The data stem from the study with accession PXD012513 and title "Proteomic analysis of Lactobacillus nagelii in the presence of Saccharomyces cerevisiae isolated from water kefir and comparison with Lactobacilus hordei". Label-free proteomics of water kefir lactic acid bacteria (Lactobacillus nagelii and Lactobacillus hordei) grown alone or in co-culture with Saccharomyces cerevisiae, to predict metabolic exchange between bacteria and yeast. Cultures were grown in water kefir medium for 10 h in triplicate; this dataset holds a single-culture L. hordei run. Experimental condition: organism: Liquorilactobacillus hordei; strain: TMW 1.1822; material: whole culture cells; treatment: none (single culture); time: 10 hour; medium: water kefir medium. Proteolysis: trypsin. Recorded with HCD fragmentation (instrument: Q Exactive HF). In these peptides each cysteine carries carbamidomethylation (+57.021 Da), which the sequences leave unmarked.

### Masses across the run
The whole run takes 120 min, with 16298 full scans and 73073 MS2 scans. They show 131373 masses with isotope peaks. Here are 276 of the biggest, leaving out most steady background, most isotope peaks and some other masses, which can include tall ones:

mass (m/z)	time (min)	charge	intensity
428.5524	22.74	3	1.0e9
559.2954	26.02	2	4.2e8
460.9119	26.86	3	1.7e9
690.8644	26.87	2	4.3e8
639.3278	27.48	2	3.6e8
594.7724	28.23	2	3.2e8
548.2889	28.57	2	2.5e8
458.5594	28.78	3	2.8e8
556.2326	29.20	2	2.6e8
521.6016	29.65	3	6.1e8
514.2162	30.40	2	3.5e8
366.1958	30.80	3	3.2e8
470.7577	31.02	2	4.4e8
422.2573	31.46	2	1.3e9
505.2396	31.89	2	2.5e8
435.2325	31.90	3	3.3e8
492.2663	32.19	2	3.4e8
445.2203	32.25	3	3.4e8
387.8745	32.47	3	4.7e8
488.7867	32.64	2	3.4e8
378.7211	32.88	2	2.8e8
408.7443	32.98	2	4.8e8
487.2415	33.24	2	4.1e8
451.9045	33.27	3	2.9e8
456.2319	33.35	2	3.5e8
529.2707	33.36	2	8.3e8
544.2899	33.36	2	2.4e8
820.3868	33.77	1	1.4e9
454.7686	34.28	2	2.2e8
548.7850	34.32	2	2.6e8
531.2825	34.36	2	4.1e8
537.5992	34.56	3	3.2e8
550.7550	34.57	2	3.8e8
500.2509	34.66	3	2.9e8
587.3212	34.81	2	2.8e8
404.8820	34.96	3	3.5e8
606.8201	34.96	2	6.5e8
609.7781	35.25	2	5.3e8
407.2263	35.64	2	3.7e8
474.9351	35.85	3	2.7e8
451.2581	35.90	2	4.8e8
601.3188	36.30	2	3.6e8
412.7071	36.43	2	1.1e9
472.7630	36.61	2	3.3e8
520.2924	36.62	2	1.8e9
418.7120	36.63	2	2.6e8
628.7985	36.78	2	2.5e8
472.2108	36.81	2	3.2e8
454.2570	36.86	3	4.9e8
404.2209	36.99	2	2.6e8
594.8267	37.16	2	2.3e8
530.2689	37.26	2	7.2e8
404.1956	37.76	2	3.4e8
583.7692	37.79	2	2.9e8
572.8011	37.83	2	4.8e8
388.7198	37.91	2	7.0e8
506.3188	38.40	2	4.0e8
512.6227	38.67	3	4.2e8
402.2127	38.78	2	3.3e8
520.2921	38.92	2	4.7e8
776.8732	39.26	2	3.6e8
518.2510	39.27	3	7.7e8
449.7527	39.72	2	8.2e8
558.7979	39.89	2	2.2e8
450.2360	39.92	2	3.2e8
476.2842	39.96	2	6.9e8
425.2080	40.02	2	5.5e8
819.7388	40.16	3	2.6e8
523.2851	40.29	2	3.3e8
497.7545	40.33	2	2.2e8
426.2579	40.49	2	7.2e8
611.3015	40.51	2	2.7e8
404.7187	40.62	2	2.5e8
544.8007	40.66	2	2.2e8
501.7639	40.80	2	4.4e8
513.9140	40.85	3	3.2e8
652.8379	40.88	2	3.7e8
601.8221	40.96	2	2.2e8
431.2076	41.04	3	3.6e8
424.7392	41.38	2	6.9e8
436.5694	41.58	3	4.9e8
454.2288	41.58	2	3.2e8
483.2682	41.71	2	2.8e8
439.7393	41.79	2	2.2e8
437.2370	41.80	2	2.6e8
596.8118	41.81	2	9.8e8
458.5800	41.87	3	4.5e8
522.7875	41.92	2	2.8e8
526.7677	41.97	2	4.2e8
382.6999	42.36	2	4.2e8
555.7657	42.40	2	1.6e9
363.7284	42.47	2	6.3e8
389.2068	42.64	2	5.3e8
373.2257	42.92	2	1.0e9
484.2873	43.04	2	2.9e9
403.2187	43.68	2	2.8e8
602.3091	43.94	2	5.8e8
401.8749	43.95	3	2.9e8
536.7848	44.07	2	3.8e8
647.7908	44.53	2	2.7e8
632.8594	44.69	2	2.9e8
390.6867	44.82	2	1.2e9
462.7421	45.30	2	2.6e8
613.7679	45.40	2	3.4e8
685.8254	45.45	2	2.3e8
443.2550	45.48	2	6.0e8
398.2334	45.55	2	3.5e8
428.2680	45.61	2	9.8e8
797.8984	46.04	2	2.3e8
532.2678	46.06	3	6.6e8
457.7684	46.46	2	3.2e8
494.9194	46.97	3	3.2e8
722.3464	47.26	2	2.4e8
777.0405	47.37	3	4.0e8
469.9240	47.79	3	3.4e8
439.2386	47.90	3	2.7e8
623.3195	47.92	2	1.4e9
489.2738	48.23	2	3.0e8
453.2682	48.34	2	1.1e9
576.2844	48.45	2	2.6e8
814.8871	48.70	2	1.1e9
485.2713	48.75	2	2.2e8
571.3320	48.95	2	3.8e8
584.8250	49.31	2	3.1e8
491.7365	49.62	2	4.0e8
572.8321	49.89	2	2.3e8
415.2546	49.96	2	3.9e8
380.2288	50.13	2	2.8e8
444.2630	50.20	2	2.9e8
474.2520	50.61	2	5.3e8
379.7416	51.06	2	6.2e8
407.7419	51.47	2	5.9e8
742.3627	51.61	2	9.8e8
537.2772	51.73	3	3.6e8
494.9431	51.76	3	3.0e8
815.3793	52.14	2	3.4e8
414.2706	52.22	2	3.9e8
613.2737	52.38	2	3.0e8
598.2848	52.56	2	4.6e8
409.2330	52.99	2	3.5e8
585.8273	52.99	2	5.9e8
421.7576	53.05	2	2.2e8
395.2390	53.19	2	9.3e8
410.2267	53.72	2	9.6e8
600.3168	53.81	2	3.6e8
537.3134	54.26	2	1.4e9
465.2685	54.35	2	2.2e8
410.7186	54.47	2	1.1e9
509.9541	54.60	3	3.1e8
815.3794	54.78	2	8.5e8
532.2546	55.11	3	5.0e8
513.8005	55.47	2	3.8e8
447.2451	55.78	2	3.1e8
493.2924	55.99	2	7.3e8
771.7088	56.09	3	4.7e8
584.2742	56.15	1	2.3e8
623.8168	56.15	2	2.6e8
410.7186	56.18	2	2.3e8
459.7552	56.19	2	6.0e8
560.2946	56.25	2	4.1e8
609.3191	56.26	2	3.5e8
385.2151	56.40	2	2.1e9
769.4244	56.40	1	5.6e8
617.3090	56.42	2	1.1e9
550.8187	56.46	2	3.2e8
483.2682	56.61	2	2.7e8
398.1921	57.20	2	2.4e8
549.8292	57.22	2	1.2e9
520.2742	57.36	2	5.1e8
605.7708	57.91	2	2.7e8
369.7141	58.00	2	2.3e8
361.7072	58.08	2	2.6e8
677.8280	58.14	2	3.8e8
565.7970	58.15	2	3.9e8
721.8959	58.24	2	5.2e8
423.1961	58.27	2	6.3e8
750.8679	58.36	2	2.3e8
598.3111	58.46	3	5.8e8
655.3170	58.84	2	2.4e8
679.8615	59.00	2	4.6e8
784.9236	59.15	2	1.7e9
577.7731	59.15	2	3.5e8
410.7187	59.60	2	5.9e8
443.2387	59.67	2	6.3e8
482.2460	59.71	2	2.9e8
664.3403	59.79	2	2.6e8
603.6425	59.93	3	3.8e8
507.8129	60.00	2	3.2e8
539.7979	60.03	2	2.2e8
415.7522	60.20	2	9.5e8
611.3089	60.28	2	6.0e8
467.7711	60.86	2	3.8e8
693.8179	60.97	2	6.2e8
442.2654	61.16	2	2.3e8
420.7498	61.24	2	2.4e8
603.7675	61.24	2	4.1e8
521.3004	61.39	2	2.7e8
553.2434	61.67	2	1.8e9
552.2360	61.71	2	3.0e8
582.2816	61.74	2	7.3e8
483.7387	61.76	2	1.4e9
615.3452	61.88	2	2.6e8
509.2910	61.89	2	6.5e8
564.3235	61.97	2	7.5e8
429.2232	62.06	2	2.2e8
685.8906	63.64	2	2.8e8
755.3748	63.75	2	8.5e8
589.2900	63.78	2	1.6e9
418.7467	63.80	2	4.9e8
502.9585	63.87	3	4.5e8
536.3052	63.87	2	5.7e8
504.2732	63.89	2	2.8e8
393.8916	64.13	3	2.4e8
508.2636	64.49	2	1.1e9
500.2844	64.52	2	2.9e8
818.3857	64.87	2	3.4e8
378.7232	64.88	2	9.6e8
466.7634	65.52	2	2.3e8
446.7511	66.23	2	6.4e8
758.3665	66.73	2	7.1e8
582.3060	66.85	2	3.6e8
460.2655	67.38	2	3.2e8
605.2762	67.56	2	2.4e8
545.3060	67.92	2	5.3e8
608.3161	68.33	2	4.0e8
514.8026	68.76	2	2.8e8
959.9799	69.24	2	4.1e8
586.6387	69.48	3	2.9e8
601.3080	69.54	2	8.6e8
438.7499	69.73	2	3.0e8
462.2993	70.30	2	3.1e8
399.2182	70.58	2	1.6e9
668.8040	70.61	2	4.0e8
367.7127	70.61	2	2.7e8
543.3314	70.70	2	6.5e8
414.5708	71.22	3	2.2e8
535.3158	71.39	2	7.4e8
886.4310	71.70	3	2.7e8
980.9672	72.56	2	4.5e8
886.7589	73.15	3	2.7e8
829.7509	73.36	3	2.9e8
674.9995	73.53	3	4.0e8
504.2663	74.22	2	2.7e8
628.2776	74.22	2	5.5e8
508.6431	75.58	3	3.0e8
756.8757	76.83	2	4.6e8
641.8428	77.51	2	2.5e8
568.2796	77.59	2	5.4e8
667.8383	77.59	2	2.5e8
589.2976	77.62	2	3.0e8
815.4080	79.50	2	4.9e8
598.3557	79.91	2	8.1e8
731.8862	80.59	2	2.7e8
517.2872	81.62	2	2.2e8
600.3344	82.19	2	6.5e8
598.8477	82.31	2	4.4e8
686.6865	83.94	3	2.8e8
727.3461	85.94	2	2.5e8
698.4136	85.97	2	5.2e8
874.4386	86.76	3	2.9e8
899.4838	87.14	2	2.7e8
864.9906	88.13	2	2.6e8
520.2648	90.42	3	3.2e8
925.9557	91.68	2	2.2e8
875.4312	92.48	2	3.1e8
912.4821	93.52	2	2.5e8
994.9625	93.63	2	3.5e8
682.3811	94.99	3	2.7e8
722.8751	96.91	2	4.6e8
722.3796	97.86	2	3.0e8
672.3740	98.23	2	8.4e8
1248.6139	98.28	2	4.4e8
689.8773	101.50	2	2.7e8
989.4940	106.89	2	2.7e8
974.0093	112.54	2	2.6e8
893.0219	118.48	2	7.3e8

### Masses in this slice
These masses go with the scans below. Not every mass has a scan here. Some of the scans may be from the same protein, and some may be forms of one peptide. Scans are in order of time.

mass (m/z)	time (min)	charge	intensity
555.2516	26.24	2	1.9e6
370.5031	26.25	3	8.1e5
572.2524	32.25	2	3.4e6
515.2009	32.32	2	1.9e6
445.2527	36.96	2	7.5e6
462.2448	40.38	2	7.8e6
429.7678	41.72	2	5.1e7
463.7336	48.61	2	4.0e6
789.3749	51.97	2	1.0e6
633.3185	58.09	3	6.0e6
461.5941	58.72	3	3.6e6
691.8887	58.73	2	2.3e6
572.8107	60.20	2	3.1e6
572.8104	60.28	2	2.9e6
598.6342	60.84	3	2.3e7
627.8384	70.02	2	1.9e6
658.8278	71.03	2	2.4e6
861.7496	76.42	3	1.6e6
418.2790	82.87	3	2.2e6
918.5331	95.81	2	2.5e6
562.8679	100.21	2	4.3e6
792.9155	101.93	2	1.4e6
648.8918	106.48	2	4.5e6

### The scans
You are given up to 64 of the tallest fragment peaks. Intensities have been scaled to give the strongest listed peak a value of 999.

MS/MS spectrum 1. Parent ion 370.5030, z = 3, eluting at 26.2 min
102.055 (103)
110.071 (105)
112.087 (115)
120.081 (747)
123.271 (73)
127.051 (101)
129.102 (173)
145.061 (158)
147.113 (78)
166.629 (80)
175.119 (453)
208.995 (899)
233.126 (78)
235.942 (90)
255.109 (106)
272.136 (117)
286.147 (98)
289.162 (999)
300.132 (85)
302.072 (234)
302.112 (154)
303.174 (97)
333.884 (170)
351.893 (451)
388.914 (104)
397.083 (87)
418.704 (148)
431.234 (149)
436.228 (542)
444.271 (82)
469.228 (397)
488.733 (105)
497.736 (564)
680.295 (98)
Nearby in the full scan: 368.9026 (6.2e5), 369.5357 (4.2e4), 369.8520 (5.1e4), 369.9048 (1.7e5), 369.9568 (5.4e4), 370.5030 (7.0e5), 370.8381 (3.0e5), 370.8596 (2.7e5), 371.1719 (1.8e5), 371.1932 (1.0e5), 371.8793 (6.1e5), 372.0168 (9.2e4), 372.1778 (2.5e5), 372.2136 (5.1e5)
First choice: DGTRDEFNR
Reliability: secure
Source protein: Transcriptional repressor NrdR (nrdR, A0A3Q8CKJ3, Liquorilactobacillus hordei)
Fragment ions: 175.12 = y1; 289.16 = y2; 436.23 = y3; 680.30 = y5; 418.70 = y6++; 469.23 = y7++; 497.74 = y8++; 272.14 = y2-NH3; 488.73 = y8-H2O++; 145.06 = a2; 102.06 = imm E; 112.09 = imm R-NH3; 120.08 = imm F

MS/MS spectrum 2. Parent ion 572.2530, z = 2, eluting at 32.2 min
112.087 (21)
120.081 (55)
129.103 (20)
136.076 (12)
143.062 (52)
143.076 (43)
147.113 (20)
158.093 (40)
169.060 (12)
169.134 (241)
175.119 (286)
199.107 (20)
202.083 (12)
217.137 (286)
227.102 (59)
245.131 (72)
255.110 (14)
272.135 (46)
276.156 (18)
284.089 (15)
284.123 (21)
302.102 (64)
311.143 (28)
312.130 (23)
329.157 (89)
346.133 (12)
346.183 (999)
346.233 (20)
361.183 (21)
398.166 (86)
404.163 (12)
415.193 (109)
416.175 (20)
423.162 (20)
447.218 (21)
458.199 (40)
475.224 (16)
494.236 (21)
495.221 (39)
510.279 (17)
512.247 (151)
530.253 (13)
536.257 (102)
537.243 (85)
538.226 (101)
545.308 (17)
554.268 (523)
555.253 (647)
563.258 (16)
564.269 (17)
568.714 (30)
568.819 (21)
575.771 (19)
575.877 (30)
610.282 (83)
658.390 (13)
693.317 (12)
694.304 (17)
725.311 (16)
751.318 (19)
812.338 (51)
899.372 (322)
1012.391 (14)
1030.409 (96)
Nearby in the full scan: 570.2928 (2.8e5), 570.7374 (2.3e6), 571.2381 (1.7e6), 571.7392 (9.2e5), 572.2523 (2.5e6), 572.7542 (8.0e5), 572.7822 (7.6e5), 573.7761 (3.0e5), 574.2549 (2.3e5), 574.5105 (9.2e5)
First choice: IMSSDYGNEK
Reliability: secure
Source protein: Uncharacterized protein (BSQ49_05215, A0A3Q8CC21, Liquorilactobacillus hordei)
Fragment ions: 147.11 = y1; 276.16 = y2; 447.22 = y4; 610.28 = y5; 725.31 = y6; 812.34 = y7; 899.37 = y8; 1030.41 = y9; 245.13 = b2; 129.10 = y1-H2O; 398.17 = y7-NH3++; 1012.39 = y9-H2O; 217.14 = a2; 136.08 = imm Y

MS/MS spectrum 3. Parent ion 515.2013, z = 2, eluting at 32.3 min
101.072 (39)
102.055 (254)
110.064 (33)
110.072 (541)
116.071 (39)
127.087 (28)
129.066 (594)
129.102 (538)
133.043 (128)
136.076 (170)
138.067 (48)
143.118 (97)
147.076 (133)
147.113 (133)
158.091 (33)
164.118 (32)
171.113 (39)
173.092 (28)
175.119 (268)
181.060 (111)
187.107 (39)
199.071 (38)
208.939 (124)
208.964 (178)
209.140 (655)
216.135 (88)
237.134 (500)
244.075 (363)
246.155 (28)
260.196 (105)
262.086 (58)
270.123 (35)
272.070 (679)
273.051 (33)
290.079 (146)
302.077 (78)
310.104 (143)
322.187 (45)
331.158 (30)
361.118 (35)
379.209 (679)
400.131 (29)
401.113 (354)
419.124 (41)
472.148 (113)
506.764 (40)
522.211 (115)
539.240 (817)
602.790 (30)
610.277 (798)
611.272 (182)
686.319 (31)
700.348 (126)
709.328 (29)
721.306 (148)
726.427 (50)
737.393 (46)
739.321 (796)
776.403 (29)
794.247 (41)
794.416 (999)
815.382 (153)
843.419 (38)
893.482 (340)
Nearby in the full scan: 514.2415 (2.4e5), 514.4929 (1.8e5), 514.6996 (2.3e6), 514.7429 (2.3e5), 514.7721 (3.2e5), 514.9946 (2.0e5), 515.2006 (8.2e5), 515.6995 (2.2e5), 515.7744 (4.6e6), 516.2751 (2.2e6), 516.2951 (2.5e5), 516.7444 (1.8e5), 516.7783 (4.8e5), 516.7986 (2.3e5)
First choice: ECEACGFR via the M+1 peak
Reliability: secure
Source protein: Transcriptional repressor NrdR (nrdR, A0A3Q8CKJ3, Liquorilactobacillus hordei)
Fragment ions: 175.12 = y1; 322.19 = y2; 379.21 = y3; 539.24 = y4; 270.12 = y4++; 610.28 = y5; 739.32 = y6; 290.08 = b2; 419.12 = b3; 158.09 = y1-NH3; 522.21 = y4-NH3; 721.31 = y6-H2O; 272.07 = b2-H2O; 401.11 = b3-H2O; 472.15 = b4-H2O; 102.06 = a1; 262.09 = a2; 361.12 = int. CEA; 133.04 = imm C(cam)

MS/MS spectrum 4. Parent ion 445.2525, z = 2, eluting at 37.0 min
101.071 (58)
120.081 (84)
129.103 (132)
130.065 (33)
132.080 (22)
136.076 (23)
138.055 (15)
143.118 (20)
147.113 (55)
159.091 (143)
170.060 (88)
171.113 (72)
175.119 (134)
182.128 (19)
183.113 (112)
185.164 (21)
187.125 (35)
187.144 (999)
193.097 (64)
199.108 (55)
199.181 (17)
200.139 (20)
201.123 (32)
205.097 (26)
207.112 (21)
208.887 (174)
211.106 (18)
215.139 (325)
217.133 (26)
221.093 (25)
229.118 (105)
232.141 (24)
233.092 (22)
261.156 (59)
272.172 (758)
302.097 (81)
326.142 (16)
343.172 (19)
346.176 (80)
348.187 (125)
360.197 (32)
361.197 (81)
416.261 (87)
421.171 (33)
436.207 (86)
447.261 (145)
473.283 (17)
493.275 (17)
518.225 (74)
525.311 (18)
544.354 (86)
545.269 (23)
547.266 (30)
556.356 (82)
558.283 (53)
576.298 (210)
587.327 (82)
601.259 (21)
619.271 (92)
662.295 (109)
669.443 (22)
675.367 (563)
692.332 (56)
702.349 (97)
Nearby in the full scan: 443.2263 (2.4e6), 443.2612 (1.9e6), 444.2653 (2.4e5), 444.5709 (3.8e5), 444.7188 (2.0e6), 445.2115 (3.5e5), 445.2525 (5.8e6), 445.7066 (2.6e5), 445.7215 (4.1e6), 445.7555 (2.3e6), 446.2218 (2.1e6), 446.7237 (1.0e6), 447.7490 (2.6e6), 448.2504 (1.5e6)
First choice: TLVEVSNK
Reliability: secure
Source protein: Peptide ABC transporter substrate-binding protein (BSQ49_00740, A0A3S6QRY7, Liquorilactobacillus hordei)
Fragment ions: 147.11 = y1; 261.16 = y2; 348.19 = y3; 447.26 = y4; 576.30 = y5; 675.37 = y6; 215.14 = b2; 129.10 = y1-H2O; 558.28 = y5-H2O; 187.14 = a2; 201.12 = int. VE-CO; 211.11 = int. VE-H2O; 229.12 = int. VE
Likely also present: TPFTGDPR/2 at m/z 445.72, with 175.12 = y1; 199.11 = b2; 272.17 = y2; 346.18 = b3; 545.27 = y5; 619.27 = b6; 692.33 = y6

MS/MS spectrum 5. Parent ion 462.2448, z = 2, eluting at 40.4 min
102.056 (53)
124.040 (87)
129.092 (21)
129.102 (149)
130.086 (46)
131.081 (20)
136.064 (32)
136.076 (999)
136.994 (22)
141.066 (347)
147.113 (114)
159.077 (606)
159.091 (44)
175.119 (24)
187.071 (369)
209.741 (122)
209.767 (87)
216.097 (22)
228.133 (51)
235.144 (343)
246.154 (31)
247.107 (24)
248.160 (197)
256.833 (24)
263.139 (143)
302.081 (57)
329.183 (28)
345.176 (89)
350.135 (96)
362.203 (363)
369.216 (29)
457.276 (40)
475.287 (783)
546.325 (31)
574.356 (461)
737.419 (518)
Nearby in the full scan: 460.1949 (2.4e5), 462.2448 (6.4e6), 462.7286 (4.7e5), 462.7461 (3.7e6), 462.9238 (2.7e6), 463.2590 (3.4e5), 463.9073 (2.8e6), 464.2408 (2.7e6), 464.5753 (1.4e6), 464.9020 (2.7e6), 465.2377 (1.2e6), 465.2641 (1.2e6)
First choice: GEYVINTK
Reliability: secure
Source protein: Peptide ABC transporter substrate-binding protein (BSQ49_00740, A0A3S6QRY7, Liquorilactobacillus hordei)
Fragment ions: 147.11 = y1; 248.16 = y2; 362.20 = y3; 475.29 = y4; 574.36 = y5; 737.42 = y6; 369.22 = y6++; 187.07 = b2; 350.14 = b3; 129.10 = y1-H2O; 130.09 = y1-NH3; 345.18 = y3-NH3; 457.28 = y4-H2O; 159.08 = a2; 216.10 = int. NT; 228.13 = int. IN; 235.14 = int. YV-CO; 263.14 = int. YV; 329.18 = int. INT; 102.06 = imm E; 136.08 = imm Y

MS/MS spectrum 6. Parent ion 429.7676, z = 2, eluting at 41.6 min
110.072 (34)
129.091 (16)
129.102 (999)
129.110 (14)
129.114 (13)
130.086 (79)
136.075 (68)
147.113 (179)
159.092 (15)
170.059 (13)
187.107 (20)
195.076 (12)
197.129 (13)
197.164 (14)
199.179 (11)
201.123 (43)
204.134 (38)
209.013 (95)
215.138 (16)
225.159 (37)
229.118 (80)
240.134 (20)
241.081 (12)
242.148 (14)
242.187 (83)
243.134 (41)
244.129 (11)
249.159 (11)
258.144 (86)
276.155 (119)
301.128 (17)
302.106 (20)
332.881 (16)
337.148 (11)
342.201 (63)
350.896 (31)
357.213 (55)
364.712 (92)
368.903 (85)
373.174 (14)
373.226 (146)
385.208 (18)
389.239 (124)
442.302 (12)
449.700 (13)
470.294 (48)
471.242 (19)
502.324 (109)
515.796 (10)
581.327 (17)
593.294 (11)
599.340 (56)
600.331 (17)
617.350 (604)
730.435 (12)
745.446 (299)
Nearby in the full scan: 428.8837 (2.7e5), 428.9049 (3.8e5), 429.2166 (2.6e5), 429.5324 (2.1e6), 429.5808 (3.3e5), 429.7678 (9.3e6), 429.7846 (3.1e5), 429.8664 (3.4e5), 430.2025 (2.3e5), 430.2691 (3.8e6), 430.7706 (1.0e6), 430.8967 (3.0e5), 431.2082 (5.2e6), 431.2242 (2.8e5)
First choice: LKDILEK
Reliability: probable
Fragment ions: 147.11 = y1; 276.16 = y2; 389.24 = y3; 502.32 = y4; 617.35 = y5; 745.45 = y6; 373.23 = y6++; 242.19 = b2; 357.21 = b3; 470.29 = b4; 129.10 = y1-H2O; 130.09 = y1-NH3; 258.14 = y2-H2O; 599.34 = y5-H2O; 364.71 = y6-NH3++; 225.16 = b2-NH3; 442.30 = a4; 201.12 = int. DI-CO; 215.14 = int. LE-CO; 229.12 = int. DI; 243.13 = int. LE; 244.13 = int. KD; 342.20 = int. DIL; 471.24 = int. DILE

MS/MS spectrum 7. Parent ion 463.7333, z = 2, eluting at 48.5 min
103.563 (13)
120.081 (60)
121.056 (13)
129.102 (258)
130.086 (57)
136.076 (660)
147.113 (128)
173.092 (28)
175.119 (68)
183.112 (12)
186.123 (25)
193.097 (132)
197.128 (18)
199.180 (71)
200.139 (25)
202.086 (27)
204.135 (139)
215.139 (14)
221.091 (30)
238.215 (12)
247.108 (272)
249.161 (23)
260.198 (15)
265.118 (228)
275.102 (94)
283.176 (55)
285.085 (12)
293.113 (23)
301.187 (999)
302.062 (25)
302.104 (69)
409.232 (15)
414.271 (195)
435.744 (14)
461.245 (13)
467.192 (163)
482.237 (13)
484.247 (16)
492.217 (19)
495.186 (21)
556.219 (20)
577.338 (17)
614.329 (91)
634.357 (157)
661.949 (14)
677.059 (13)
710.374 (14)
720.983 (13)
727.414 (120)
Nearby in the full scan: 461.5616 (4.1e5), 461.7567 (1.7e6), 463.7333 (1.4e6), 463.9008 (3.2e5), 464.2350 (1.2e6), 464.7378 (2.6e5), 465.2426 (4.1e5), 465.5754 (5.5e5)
First choice: EYGYIPGK
Reliability: secure
Source protein: Peptide ABC transporter substrate-binding protein (BSQ49_00740, A0A3S6QRY7, Liquorilactobacillus hordei)
Fragment ions: 147.11 = y1; 204.14 = y2; 301.19 = y3; 414.27 = y4; 577.34 = y5; 634.36 = y6; 293.11 = b2; 129.10 = y1-H2O; 130.09 = y1-NH3; 186.12 = y2-H2O; 283.18 = y3-H2O; 275.10 = b2-H2O; 495.19 = b4-H2O; 265.12 = a2; 193.10 = int. YG-CO; 221.09 = int. YG; 136.08 = imm Y

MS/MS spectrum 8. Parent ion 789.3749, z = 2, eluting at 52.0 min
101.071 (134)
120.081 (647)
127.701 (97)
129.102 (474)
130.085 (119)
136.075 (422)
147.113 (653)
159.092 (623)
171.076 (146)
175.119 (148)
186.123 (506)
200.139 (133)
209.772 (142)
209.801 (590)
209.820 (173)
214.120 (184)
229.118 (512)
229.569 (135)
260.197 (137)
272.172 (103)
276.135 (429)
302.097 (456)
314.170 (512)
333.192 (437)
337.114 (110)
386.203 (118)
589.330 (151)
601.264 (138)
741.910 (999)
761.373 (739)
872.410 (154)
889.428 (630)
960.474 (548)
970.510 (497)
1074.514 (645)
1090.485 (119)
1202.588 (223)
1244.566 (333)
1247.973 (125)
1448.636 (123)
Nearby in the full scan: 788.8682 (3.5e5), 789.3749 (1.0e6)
First choice: IDFQNAQGDQSNLK
Reliability: probable
Source protein: Peptide ABC transporter substrate-binding protein (BSQ49_00740, A0A3S6QRY7, Liquorilactobacillus hordei)
Fragment ions: 147.11 = y1; 260.20 = y2; 589.33 = y5; 761.37 = y7; 889.43 = y8; 960.47 = y9; 1074.51 = y10; 229.12 = b2; 129.10 = y1-H2O; 130.09 = y1-NH3; 872.41 = y8-NH3; 601.26 = b5-NH3; 101.07 = imm Q; 120.08 = imm F

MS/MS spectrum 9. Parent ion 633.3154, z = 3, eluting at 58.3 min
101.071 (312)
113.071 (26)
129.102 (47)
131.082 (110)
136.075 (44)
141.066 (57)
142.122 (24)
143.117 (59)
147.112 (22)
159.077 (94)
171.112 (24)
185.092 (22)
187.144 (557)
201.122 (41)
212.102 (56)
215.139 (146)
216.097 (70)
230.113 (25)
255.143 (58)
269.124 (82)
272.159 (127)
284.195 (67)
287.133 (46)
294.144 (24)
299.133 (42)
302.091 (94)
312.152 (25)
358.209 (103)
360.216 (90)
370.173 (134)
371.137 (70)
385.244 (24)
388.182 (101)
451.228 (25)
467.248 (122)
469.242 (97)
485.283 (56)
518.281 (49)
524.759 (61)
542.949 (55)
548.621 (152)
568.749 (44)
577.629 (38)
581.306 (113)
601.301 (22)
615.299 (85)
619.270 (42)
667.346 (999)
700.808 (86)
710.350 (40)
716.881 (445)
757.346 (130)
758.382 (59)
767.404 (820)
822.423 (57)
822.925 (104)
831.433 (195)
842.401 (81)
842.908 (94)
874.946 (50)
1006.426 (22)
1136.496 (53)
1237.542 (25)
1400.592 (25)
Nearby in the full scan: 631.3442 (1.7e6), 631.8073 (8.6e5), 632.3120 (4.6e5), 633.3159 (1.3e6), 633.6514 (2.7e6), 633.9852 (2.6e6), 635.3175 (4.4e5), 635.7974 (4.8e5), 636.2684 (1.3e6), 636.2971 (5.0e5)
First choice: TIGIIYTSSDHGGTYNAK
Reliability: probable
Source protein: Peptide ABC transporter substrate-binding protein (BSQ49_00740, A0A3S6QRY7, Liquorilactobacillus hordei)
Fragment ions: 147.11 = y1; 710.35 = y7; 1136.50 = y11; 568.75 = y11++; 1237.54 = y12; 619.27 = y12++; 1400.59 = y13; 700.81 = y13++; 757.35 = y14++; 842.40 = y16++; 215.14 = b2; 272.16 = b3; 385.24 = b4; 129.10 = y1-H2O; 201.12 = y2-NH3; 187.14 = a2; 216.10 = int. GGT; 284.20 = int. IGI; 136.08 = imm Y; 842.91 = y16++ M+1

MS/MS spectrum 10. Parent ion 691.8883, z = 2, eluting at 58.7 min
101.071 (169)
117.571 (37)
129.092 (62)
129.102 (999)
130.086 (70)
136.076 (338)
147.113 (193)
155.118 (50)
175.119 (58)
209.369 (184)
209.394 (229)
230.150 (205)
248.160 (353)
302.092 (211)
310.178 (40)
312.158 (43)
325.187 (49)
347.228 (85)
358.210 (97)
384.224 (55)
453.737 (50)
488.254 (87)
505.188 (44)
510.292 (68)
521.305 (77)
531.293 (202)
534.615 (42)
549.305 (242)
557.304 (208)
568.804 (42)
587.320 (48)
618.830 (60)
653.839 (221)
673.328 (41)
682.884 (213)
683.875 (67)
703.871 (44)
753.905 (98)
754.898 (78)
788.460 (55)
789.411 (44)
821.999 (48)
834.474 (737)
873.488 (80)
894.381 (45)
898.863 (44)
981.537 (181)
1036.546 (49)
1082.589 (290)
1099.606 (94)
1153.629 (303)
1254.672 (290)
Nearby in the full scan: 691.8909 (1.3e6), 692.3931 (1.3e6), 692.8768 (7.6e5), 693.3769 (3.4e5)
First choice: KTATFPVQYVTK
Reliability: secure
Source protein: Peptide ABC transporter substrate-binding protein (BSQ49_00740, A0A3S6QRY7, Liquorilactobacillus hordei)
Fragment ions: 147.11 = y1; 248.16 = y2; 347.23 = y3; 510.29 = y4; 834.47 = y7; 981.54 = y8; 1082.59 = y9; 1153.63 = y10; 1254.67 = y11; 230.15 = b2; 549.31 = b5; 873.49 = b8; 1036.55 = b9; 618.83 = b11++; 129.10 = y1-H2O; 130.09 = y1-NH3; 568.80 = y10-NH3++; 384.22 = b4-H2O; 531.29 = b5-H2O; 521.31 = a5; 682.88 = precursor-H2O++; 325.19 = int. PVQ; 587.32 = int. PVQYV; 101.07 = imm Q; 136.08 = imm Y

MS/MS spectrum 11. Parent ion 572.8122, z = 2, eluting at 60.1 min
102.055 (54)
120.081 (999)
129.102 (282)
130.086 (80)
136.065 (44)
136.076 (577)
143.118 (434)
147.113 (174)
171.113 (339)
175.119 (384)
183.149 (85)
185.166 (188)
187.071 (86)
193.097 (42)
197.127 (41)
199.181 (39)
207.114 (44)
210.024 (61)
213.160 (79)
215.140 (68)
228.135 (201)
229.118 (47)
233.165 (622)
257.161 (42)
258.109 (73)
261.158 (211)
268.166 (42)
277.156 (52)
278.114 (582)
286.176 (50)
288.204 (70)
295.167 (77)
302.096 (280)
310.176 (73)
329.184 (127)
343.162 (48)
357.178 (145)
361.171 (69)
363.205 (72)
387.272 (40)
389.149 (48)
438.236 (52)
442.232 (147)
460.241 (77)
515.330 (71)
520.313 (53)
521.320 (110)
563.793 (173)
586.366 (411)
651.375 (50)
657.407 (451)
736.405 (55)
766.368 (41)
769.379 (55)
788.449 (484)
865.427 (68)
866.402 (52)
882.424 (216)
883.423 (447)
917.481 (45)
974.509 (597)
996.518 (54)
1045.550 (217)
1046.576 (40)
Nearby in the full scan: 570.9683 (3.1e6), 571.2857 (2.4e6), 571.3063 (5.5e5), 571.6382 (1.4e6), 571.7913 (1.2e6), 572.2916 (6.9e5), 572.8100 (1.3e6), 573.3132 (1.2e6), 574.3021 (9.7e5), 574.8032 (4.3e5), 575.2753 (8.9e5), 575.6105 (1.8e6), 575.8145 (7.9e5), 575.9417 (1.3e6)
First choice: VAGEMAAQVLR
Reliability: secure
Source protein: Peptide ABC transporter substrate-binding protein (BSQ49_00740, A0A3S6QRY7, Liquorilactobacillus hordei)
Fragment ions: 175.12 = y1; 288.20 = y2; 387.27 = y3; 515.33 = y4; 586.37 = y5; 657.41 = y6; 788.45 = y7; 917.48 = y8; 974.51 = y9; 1045.55 = y10; 171.11 = b2; 228.14 = b3; 357.18 = b4; 143.12 = a2; 329.18 = a4; 258.11 = int. AGE; 389.15 = int. AGEM; 102.06 = imm E

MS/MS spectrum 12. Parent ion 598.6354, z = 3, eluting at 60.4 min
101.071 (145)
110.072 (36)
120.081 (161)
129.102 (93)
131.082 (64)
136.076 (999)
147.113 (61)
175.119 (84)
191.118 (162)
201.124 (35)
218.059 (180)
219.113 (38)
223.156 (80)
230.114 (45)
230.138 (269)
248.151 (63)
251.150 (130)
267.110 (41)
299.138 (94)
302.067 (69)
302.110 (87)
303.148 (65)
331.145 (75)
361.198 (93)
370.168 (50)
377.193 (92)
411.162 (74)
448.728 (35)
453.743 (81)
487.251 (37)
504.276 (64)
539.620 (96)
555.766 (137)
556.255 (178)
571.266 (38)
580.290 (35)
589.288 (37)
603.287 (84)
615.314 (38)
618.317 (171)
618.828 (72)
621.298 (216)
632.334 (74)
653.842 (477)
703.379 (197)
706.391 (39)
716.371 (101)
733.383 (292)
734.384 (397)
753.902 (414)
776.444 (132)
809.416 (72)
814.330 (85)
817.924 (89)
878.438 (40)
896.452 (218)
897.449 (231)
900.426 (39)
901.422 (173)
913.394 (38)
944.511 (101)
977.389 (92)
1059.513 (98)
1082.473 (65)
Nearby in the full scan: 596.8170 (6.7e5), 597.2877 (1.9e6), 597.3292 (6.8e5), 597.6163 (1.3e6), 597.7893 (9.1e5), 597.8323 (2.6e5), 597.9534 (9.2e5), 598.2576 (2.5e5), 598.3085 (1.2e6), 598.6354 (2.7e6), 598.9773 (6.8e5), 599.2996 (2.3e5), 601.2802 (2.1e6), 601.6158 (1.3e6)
First choice: EHGSPLLYYTQQQTK via the M+1 peak
Reliability: probable
Source protein: Coproporphyrin III ferrochelatase (cpfC, A0A3Q8CEC4, Liquorilactobacillus hordei)
Fragment ions: 147.11 = y1; 504.28 = y4; 632.33 = y5; 733.38 = y6; 896.45 = y7; 448.73 = y7++; 1059.51 = y8; 267.11 = b2; 411.16 = b4; 621.30 = b6; 734.38 = b7; 897.45 = b8; 129.10 = y1-H2O; 487.25 = y4-NH3; 615.31 = y5-NH3; 878.44 = y7-H2O; 603.29 = b6-H2O; 716.37 = b7-H2O; 706.39 = a7; 101.07 = imm Q; 110.07 = imm H; 136.08 = imm Y

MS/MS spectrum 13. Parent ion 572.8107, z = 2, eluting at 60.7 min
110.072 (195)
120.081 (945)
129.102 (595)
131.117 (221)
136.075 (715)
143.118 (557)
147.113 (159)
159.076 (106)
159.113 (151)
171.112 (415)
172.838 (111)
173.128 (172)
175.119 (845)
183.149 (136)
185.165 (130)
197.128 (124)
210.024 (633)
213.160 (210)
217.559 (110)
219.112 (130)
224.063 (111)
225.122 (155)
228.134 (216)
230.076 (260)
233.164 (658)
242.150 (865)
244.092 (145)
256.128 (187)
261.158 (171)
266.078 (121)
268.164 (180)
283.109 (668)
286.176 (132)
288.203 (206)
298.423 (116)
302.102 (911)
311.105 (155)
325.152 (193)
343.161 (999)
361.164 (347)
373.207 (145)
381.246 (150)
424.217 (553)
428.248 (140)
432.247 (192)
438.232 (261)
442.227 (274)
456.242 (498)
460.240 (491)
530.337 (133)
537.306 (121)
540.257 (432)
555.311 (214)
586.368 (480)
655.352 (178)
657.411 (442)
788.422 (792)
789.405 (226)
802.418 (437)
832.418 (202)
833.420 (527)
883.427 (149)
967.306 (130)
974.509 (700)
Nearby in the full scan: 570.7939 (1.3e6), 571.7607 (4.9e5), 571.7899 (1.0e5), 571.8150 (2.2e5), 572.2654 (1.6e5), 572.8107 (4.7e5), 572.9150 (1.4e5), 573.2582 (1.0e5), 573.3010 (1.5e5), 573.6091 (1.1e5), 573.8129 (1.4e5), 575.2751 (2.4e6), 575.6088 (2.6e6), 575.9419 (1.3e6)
The same precursor as scan 11. The peaks in common include scan 11's b2, b3, y1, y2, y5, y6 and y9.
First choice: VAGEMAAQVLR
Reliability: secure
Source protein: Peptide ABC transporter substrate-binding protein (BSQ49_00740, A0A3S6QRY7, Liquorilactobacillus hordei)
Fragment ions: 175.12 = y1; 288.20 = y2; 586.37 = y5; 657.41 = y6; 974.51 = y9; 171.11 = b2; 228.13 = b3; 143.12 = a2

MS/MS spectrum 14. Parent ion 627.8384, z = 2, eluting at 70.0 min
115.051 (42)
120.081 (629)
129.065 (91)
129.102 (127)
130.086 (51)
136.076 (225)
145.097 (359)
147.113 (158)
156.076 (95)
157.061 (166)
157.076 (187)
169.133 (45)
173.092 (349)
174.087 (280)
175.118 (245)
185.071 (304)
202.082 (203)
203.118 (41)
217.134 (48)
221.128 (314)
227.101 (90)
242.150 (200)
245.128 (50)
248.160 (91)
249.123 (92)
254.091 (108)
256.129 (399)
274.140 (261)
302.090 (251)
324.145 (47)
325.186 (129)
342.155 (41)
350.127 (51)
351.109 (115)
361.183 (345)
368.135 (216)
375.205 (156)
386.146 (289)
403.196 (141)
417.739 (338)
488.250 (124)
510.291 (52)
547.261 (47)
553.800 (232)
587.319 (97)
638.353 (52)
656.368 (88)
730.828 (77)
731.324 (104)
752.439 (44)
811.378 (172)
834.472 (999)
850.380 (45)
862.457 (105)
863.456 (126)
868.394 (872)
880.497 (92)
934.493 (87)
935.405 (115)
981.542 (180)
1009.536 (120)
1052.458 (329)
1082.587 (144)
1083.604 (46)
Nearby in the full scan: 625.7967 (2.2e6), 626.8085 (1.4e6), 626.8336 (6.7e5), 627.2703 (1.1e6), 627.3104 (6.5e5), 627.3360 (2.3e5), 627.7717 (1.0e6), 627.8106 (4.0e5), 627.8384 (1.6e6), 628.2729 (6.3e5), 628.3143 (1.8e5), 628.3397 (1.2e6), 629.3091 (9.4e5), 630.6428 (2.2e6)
Against scan 10, the neutral mass is about 128.10 Da lighter. The peaks in common include scan 10's y1, y2, y4, y7, y8 and y9.
First choice: TATFPVQYVTK
Reliability: secure
Source protein: Peptide ABC transporter substrate-binding protein (BSQ49_00740, A0A3S6QRY7, Liquorilactobacillus hordei)
Fragment ions: 147.11 = y1; 248.16 = y2; 510.29 = y4; 638.35 = y5; 834.47 = y7; 417.74 = y7++; 981.54 = y8; 1082.59 = y9; 173.09 = b2; 274.14 = b3; 129.10 = y1-H2O; 130.09 = y1-NH3; 256.13 = b3-H2O; 403.20 = b4-H2O; 145.10 = a2; 325.19 = int. PVQ; 488.25 = int. PVQY; 587.32 = int. PVQYV; 120.08 = imm F; 136.08 = imm Y

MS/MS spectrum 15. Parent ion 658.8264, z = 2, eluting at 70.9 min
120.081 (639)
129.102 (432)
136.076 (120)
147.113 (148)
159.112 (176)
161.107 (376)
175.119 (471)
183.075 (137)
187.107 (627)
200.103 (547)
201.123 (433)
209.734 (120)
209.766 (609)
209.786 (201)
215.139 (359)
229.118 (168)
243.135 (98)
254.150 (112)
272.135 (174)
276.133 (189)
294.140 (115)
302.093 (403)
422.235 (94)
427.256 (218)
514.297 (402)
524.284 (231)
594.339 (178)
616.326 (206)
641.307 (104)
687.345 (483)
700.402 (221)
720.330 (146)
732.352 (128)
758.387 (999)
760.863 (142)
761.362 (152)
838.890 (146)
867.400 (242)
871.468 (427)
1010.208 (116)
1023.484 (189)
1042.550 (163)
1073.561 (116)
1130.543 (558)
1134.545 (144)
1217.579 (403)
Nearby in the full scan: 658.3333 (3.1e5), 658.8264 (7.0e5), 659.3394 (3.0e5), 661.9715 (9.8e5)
First choice: VSGSDIAYYVSR
Reliability: secure
Source protein: Phage tail protein (BSQ49_05105, A0A3S6QNQ8, Liquorilactobacillus hordei)
Fragment ions: 175.12 = y1; 524.28 = y4; 687.35 = y5; 758.39 = y6; 871.47 = y7; 1130.54 = y10; 1217.58 = y11; 187.11 = b2; 159.11 = a2; 136.08 = imm Y

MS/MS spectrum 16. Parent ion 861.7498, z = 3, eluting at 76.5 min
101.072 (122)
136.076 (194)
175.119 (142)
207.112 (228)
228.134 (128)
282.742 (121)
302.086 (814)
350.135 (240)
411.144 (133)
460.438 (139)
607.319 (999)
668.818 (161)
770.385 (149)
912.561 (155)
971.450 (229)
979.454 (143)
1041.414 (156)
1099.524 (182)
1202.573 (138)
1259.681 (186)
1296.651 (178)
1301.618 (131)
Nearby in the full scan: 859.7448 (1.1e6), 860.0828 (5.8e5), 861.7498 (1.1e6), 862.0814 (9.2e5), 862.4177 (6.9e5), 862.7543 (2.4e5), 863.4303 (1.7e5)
First choice: not identified

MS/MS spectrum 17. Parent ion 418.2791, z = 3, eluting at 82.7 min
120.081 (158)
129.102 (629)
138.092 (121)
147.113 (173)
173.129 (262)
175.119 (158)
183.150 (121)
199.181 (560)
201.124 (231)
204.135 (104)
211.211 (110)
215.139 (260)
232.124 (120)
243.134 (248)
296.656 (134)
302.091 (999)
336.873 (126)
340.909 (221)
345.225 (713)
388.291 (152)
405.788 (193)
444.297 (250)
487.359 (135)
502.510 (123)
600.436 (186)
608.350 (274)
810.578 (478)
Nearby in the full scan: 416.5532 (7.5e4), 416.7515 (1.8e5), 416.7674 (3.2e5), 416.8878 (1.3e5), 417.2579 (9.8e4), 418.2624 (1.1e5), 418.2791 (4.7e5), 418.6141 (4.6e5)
First choice: IEVTPLLVIKK
Reliability: secure
Source protein: Transcriptional repressor NrdR (nrdR, A0A3Q8CKJ3, Liquorilactobacillus hordei)
Fragment ions: 147.11 = y1; 388.29 = y3; 487.36 = y4; 600.44 = y5; 810.58 = y7; 405.79 = y7++; 243.13 = b2; 129.10 = y1-H2O; 215.14 = a2

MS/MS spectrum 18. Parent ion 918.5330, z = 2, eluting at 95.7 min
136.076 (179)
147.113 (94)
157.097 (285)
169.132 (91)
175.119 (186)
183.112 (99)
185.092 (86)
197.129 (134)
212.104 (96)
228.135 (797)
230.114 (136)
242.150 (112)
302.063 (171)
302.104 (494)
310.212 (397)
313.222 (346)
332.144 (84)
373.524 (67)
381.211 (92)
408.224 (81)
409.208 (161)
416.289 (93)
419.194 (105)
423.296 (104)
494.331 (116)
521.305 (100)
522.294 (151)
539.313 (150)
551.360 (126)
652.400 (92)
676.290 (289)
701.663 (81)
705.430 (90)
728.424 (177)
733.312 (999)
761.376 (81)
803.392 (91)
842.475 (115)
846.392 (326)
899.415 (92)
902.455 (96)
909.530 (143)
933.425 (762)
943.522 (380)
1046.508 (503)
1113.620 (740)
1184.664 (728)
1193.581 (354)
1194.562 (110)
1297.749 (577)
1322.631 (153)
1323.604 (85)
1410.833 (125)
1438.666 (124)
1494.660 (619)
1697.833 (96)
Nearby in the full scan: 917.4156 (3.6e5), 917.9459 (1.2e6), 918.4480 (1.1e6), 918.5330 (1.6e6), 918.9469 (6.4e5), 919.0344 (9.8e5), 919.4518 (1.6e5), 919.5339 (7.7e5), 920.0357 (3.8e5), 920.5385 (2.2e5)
First choice: QTPVILAGITNPSGAGLVK
Reliability: secure
Source protein: Peptide ABC transporter substrate-binding protein (BSQ49_00740, A0A3S6QRY7, Liquorilactobacillus hordei)
Fragment ions: 147.11 = y1; 416.29 = y4; 728.42 = y8; 842.48 = y9; 943.52 = y10; 1113.62 = y12; 1184.66 = y13; 1297.75 = y14; 1410.83 = y15; 230.11 = b2; 539.31 = b5; 652.40 = b6; 212.10 = b2-H2O; 408.22 = b4-H2O; 409.21 = b4-NH3; 521.31 = b5-H2O; 522.29 = b5-NH3; 705.43 = b7-H2O; 909.53 = precursor-H2O++; 242.15 = int. LAG; 310.21 = int. PVI; 423.30 = int. PVIL; 494.33 = int. PVILA; 551.36 = int. PVILAG

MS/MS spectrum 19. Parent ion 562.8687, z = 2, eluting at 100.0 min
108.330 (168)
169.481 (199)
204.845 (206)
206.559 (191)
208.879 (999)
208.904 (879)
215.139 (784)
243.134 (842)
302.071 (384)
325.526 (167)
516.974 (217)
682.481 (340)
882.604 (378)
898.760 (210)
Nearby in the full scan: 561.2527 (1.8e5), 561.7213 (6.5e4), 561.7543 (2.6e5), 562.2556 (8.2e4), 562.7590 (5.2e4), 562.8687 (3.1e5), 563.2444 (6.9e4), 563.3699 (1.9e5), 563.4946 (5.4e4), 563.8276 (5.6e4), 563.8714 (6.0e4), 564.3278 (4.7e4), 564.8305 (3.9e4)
First choice: IEVTPLLVIK
Reliability: uncertain
Source protein: Transcriptional repressor NrdR (nrdR, A0A3Q8CKJ3, Liquorilactobacillus hordei), if the peptide is right
Fragment ions: 682.48 = y6; 882.60 = y8; 243.13 = b2; 215.14 = a2

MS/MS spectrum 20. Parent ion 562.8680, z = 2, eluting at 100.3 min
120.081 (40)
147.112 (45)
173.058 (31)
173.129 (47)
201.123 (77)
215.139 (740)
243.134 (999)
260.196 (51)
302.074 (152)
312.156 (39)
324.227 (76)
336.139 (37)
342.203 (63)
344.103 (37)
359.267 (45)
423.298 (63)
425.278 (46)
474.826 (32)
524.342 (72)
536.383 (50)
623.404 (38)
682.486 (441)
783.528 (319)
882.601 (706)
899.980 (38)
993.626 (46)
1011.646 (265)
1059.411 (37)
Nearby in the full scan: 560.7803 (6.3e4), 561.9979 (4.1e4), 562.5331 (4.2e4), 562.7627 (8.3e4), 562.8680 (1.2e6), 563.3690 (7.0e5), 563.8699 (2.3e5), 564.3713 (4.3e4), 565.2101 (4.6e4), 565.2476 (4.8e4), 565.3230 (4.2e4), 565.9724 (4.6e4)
Relative to scan 17, this peptide measures about 128.09 Da lighter. The peaks in common include scan 17's b2 and y1. Moved by the same mass: that scan's y3 to 260.20 (y2 here), y4 to 359.27 (y3 here), y7 to 682.49 (y6 here).
First choice: IEVTPLLVIK
Reliability: secure
Source protein: Transcriptional repressor NrdR (nrdR, A0A3Q8CKJ3, Liquorilactobacillus hordei)
Fragment ions: 147.11 = y1; 260.20 = y2; 359.27 = y3; 682.49 = y6; 783.53 = y7; 882.60 = y8; 1011.65 = y9; 243.13 = b2; 342.20 = b3; 993.63 = y9-H2O; 215.14 = a2; 173.13 = int. VT-CO; 201.12 = int. VT; 324.23 = int. PLL; 423.30 = int. PLLV; 425.28 = int. TPLL; 536.38 = int. PLLVI

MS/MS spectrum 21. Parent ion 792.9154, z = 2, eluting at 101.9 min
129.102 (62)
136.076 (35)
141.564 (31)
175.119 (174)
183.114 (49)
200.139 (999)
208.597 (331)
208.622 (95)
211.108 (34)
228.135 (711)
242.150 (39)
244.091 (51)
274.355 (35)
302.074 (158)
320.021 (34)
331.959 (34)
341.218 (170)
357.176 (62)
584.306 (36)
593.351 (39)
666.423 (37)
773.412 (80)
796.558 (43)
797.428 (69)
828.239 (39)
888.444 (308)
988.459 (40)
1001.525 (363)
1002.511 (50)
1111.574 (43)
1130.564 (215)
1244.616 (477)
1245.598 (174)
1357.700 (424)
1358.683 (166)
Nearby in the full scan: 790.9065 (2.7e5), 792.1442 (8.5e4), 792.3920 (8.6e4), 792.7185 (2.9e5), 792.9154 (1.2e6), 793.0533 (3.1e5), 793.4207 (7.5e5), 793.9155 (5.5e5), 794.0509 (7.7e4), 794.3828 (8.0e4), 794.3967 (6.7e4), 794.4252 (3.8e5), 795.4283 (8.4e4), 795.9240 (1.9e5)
First choice: NILNELDDEQLLR
Reliability: secure
Source protein: Uncharacterized protein (BSQ49_05215, A0A3Q8CC21, Liquorilactobacillus hordei)
Fragment ions: 175.12 = y1; 773.41 = y6; 888.44 = y7; 1001.53 = y8; 1130.56 = y9; 1244.62 = y10; 1357.70 = y11; 228.14 = b2; 341.22 = b3; 584.31 = b5; 211.11 = b2-NH3; 200.14 = a2; 242.15 = int. QL; 244.09 = int. NE; 357.18 = int. LNE

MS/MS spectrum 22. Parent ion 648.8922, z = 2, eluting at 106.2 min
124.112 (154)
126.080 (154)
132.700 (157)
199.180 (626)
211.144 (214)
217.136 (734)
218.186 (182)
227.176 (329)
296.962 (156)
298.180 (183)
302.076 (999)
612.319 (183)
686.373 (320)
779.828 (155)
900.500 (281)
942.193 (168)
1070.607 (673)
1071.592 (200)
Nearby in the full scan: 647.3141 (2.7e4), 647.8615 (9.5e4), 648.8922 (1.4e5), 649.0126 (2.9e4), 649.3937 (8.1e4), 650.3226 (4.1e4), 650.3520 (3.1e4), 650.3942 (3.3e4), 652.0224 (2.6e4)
First choice: LLGITLPDDIVK
Reliability: probable
Source protein: Peptide ABC transporter substrate-binding protein (BSQ49_00740, A0A3S6QRY7, Liquorilactobacillus hordei)
Fragment ions: 686.37 = y6; 900.50 = y8; 1070.61 = y10; 227.18 = b2; 199.18 = a2

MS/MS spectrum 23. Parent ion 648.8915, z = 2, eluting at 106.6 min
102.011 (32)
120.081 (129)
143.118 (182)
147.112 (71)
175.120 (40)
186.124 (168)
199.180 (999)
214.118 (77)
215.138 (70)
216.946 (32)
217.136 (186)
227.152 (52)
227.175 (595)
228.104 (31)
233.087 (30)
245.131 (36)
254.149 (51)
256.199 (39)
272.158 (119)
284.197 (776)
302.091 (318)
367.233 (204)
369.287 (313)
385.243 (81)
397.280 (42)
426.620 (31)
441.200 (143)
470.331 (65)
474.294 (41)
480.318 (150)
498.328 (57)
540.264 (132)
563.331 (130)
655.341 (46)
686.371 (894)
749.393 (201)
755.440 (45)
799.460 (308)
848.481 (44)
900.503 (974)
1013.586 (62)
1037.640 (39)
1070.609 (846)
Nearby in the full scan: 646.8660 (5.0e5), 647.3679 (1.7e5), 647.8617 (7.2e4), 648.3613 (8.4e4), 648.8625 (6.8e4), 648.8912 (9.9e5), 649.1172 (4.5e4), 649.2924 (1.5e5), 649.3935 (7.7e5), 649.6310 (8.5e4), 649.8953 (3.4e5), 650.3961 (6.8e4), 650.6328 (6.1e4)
The same precursor as scan 22 and at about the same time. Recurring here: that scan's b2, y6, y8 and y10.
First choice: LLGITLPDDIVK
Reliability: secure
Source protein: Peptide ABC transporter substrate-binding protein (BSQ49_00740, A0A3S6QRY7, Liquorilactobacillus hordei)
Fragment ions: 147.11 = y1; 474.29 = y4; 686.37 = y6; 799.46 = y7; 900.50 = y8; 1013.59 = y9; 1070.61 = y10; 227.18 = b2; 284.20 = b3; 397.28 = b4; 498.33 = b5; 480.32 = b5-H2O; 199.18 = a2; 256.20 = a3; 369.29 = a4; 470.33 = a5; 215.14 = int. IT; 254.15 = int. GIT-H2O; 272.16 = int. GIT; 385.24 = int. LGIT; 441.20 = int. LPDD; 540.26 = int. PDDIV

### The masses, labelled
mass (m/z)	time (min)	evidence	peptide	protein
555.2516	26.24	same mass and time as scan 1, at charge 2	DGTRDEFNR	nrdR
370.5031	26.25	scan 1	DGTRDEFNR	nrdR
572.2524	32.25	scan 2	IMSSDYGNEK	Uncharacterized protein (A0A3Q8CC21)
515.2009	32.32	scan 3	ECEACGFR via the M+1 peak	nrdR
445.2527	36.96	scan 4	TLVEVSNK	Peptide ABC transporter substrate-binding protein (A0A3S6QRY7)
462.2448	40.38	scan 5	GEYVINTK	Peptide ABC transporter substrate-binding protein (A0A3S6QRY7)
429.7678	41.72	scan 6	LKDILEK	-
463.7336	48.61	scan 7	EYGYIPGK	Peptide ABC transporter substrate-binding protein (A0A3S6QRY7)
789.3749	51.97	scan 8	IDFQNAQGDQSNLK	Peptide ABC transporter substrate-binding protein (A0A3S6QRY7)
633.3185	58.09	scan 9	TIGIIYTSSDHGGTYNAK	Peptide ABC transporter substrate-binding protein (A0A3S6QRY7)
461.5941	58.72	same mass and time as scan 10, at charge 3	KTATFPVQYVTK	Peptide ABC transporter substrate-binding protein (A0A3S6QRY7)
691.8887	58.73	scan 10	KTATFPVQYVTK	Peptide ABC transporter substrate-binding protein (A0A3S6QRY7)
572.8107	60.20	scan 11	VAGEMAAQVLR	Peptide ABC transporter substrate-binding protein (A0A3S6QRY7)
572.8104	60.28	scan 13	VAGEMAAQVLR	Peptide ABC transporter substrate-binding protein (A0A3S6QRY7)
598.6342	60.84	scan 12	EHGSPLLYYTQQQTK via the M+1 peak	cpfC
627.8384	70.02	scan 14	TATFPVQYVTK	Peptide ABC transporter substrate-binding protein (A0A3S6QRY7)
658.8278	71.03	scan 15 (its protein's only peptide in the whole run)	VSGSDIAYYVSR	Phage tail protein (A0A3S6QNQ8) (rests on one peptide)
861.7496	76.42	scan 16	unknown	-
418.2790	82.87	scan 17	IEVTPLLVIKK	nrdR
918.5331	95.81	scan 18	QTPVILAGITNPSGAGLVK	Peptide ABC transporter substrate-binding protein (A0A3S6QRY7)
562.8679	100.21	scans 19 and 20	IEVTPLLVIK	nrdR
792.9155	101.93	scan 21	NILNELDDEQLLR	Uncharacterized protein (A0A3Q8CC21)
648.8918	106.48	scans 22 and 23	LLGITLPDDIVK	Peptide ABC transporter substrate-binding protein (A0A3S6QRY7)

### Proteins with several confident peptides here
- Scans 1, 3, 17 and 20: 4 peptides of Transcriptional repressor NrdR (nrdR, A0A3Q8CKJ3, Liquorilactobacillus hordei). These scans cover residues 30-37 and 44-63 of its 164 residues. Scan 19 may belong here too.
- Scans 2 and 21: 2 peptides of Uncharacterized protein (BSQ49_05215, A0A3Q8CC21, Liquorilactobacillus hordei). These scans cover residues 30-42 and 47-56 of its 93 residues.
- Scans 4, 5, 7, 8, 9, 10, 11, 13, 14, 18, 22 and 23: 10 peptides of Peptide ABC transporter substrate-binding protein (BSQ49_00740, A0A3S6QRY7, Liquorilactobacillus hordei). These scans cover residues 62-69, 73-86, 118-136, 170-187, 239-246, 277-287, 290-309 and 313-324 of its 334 residues.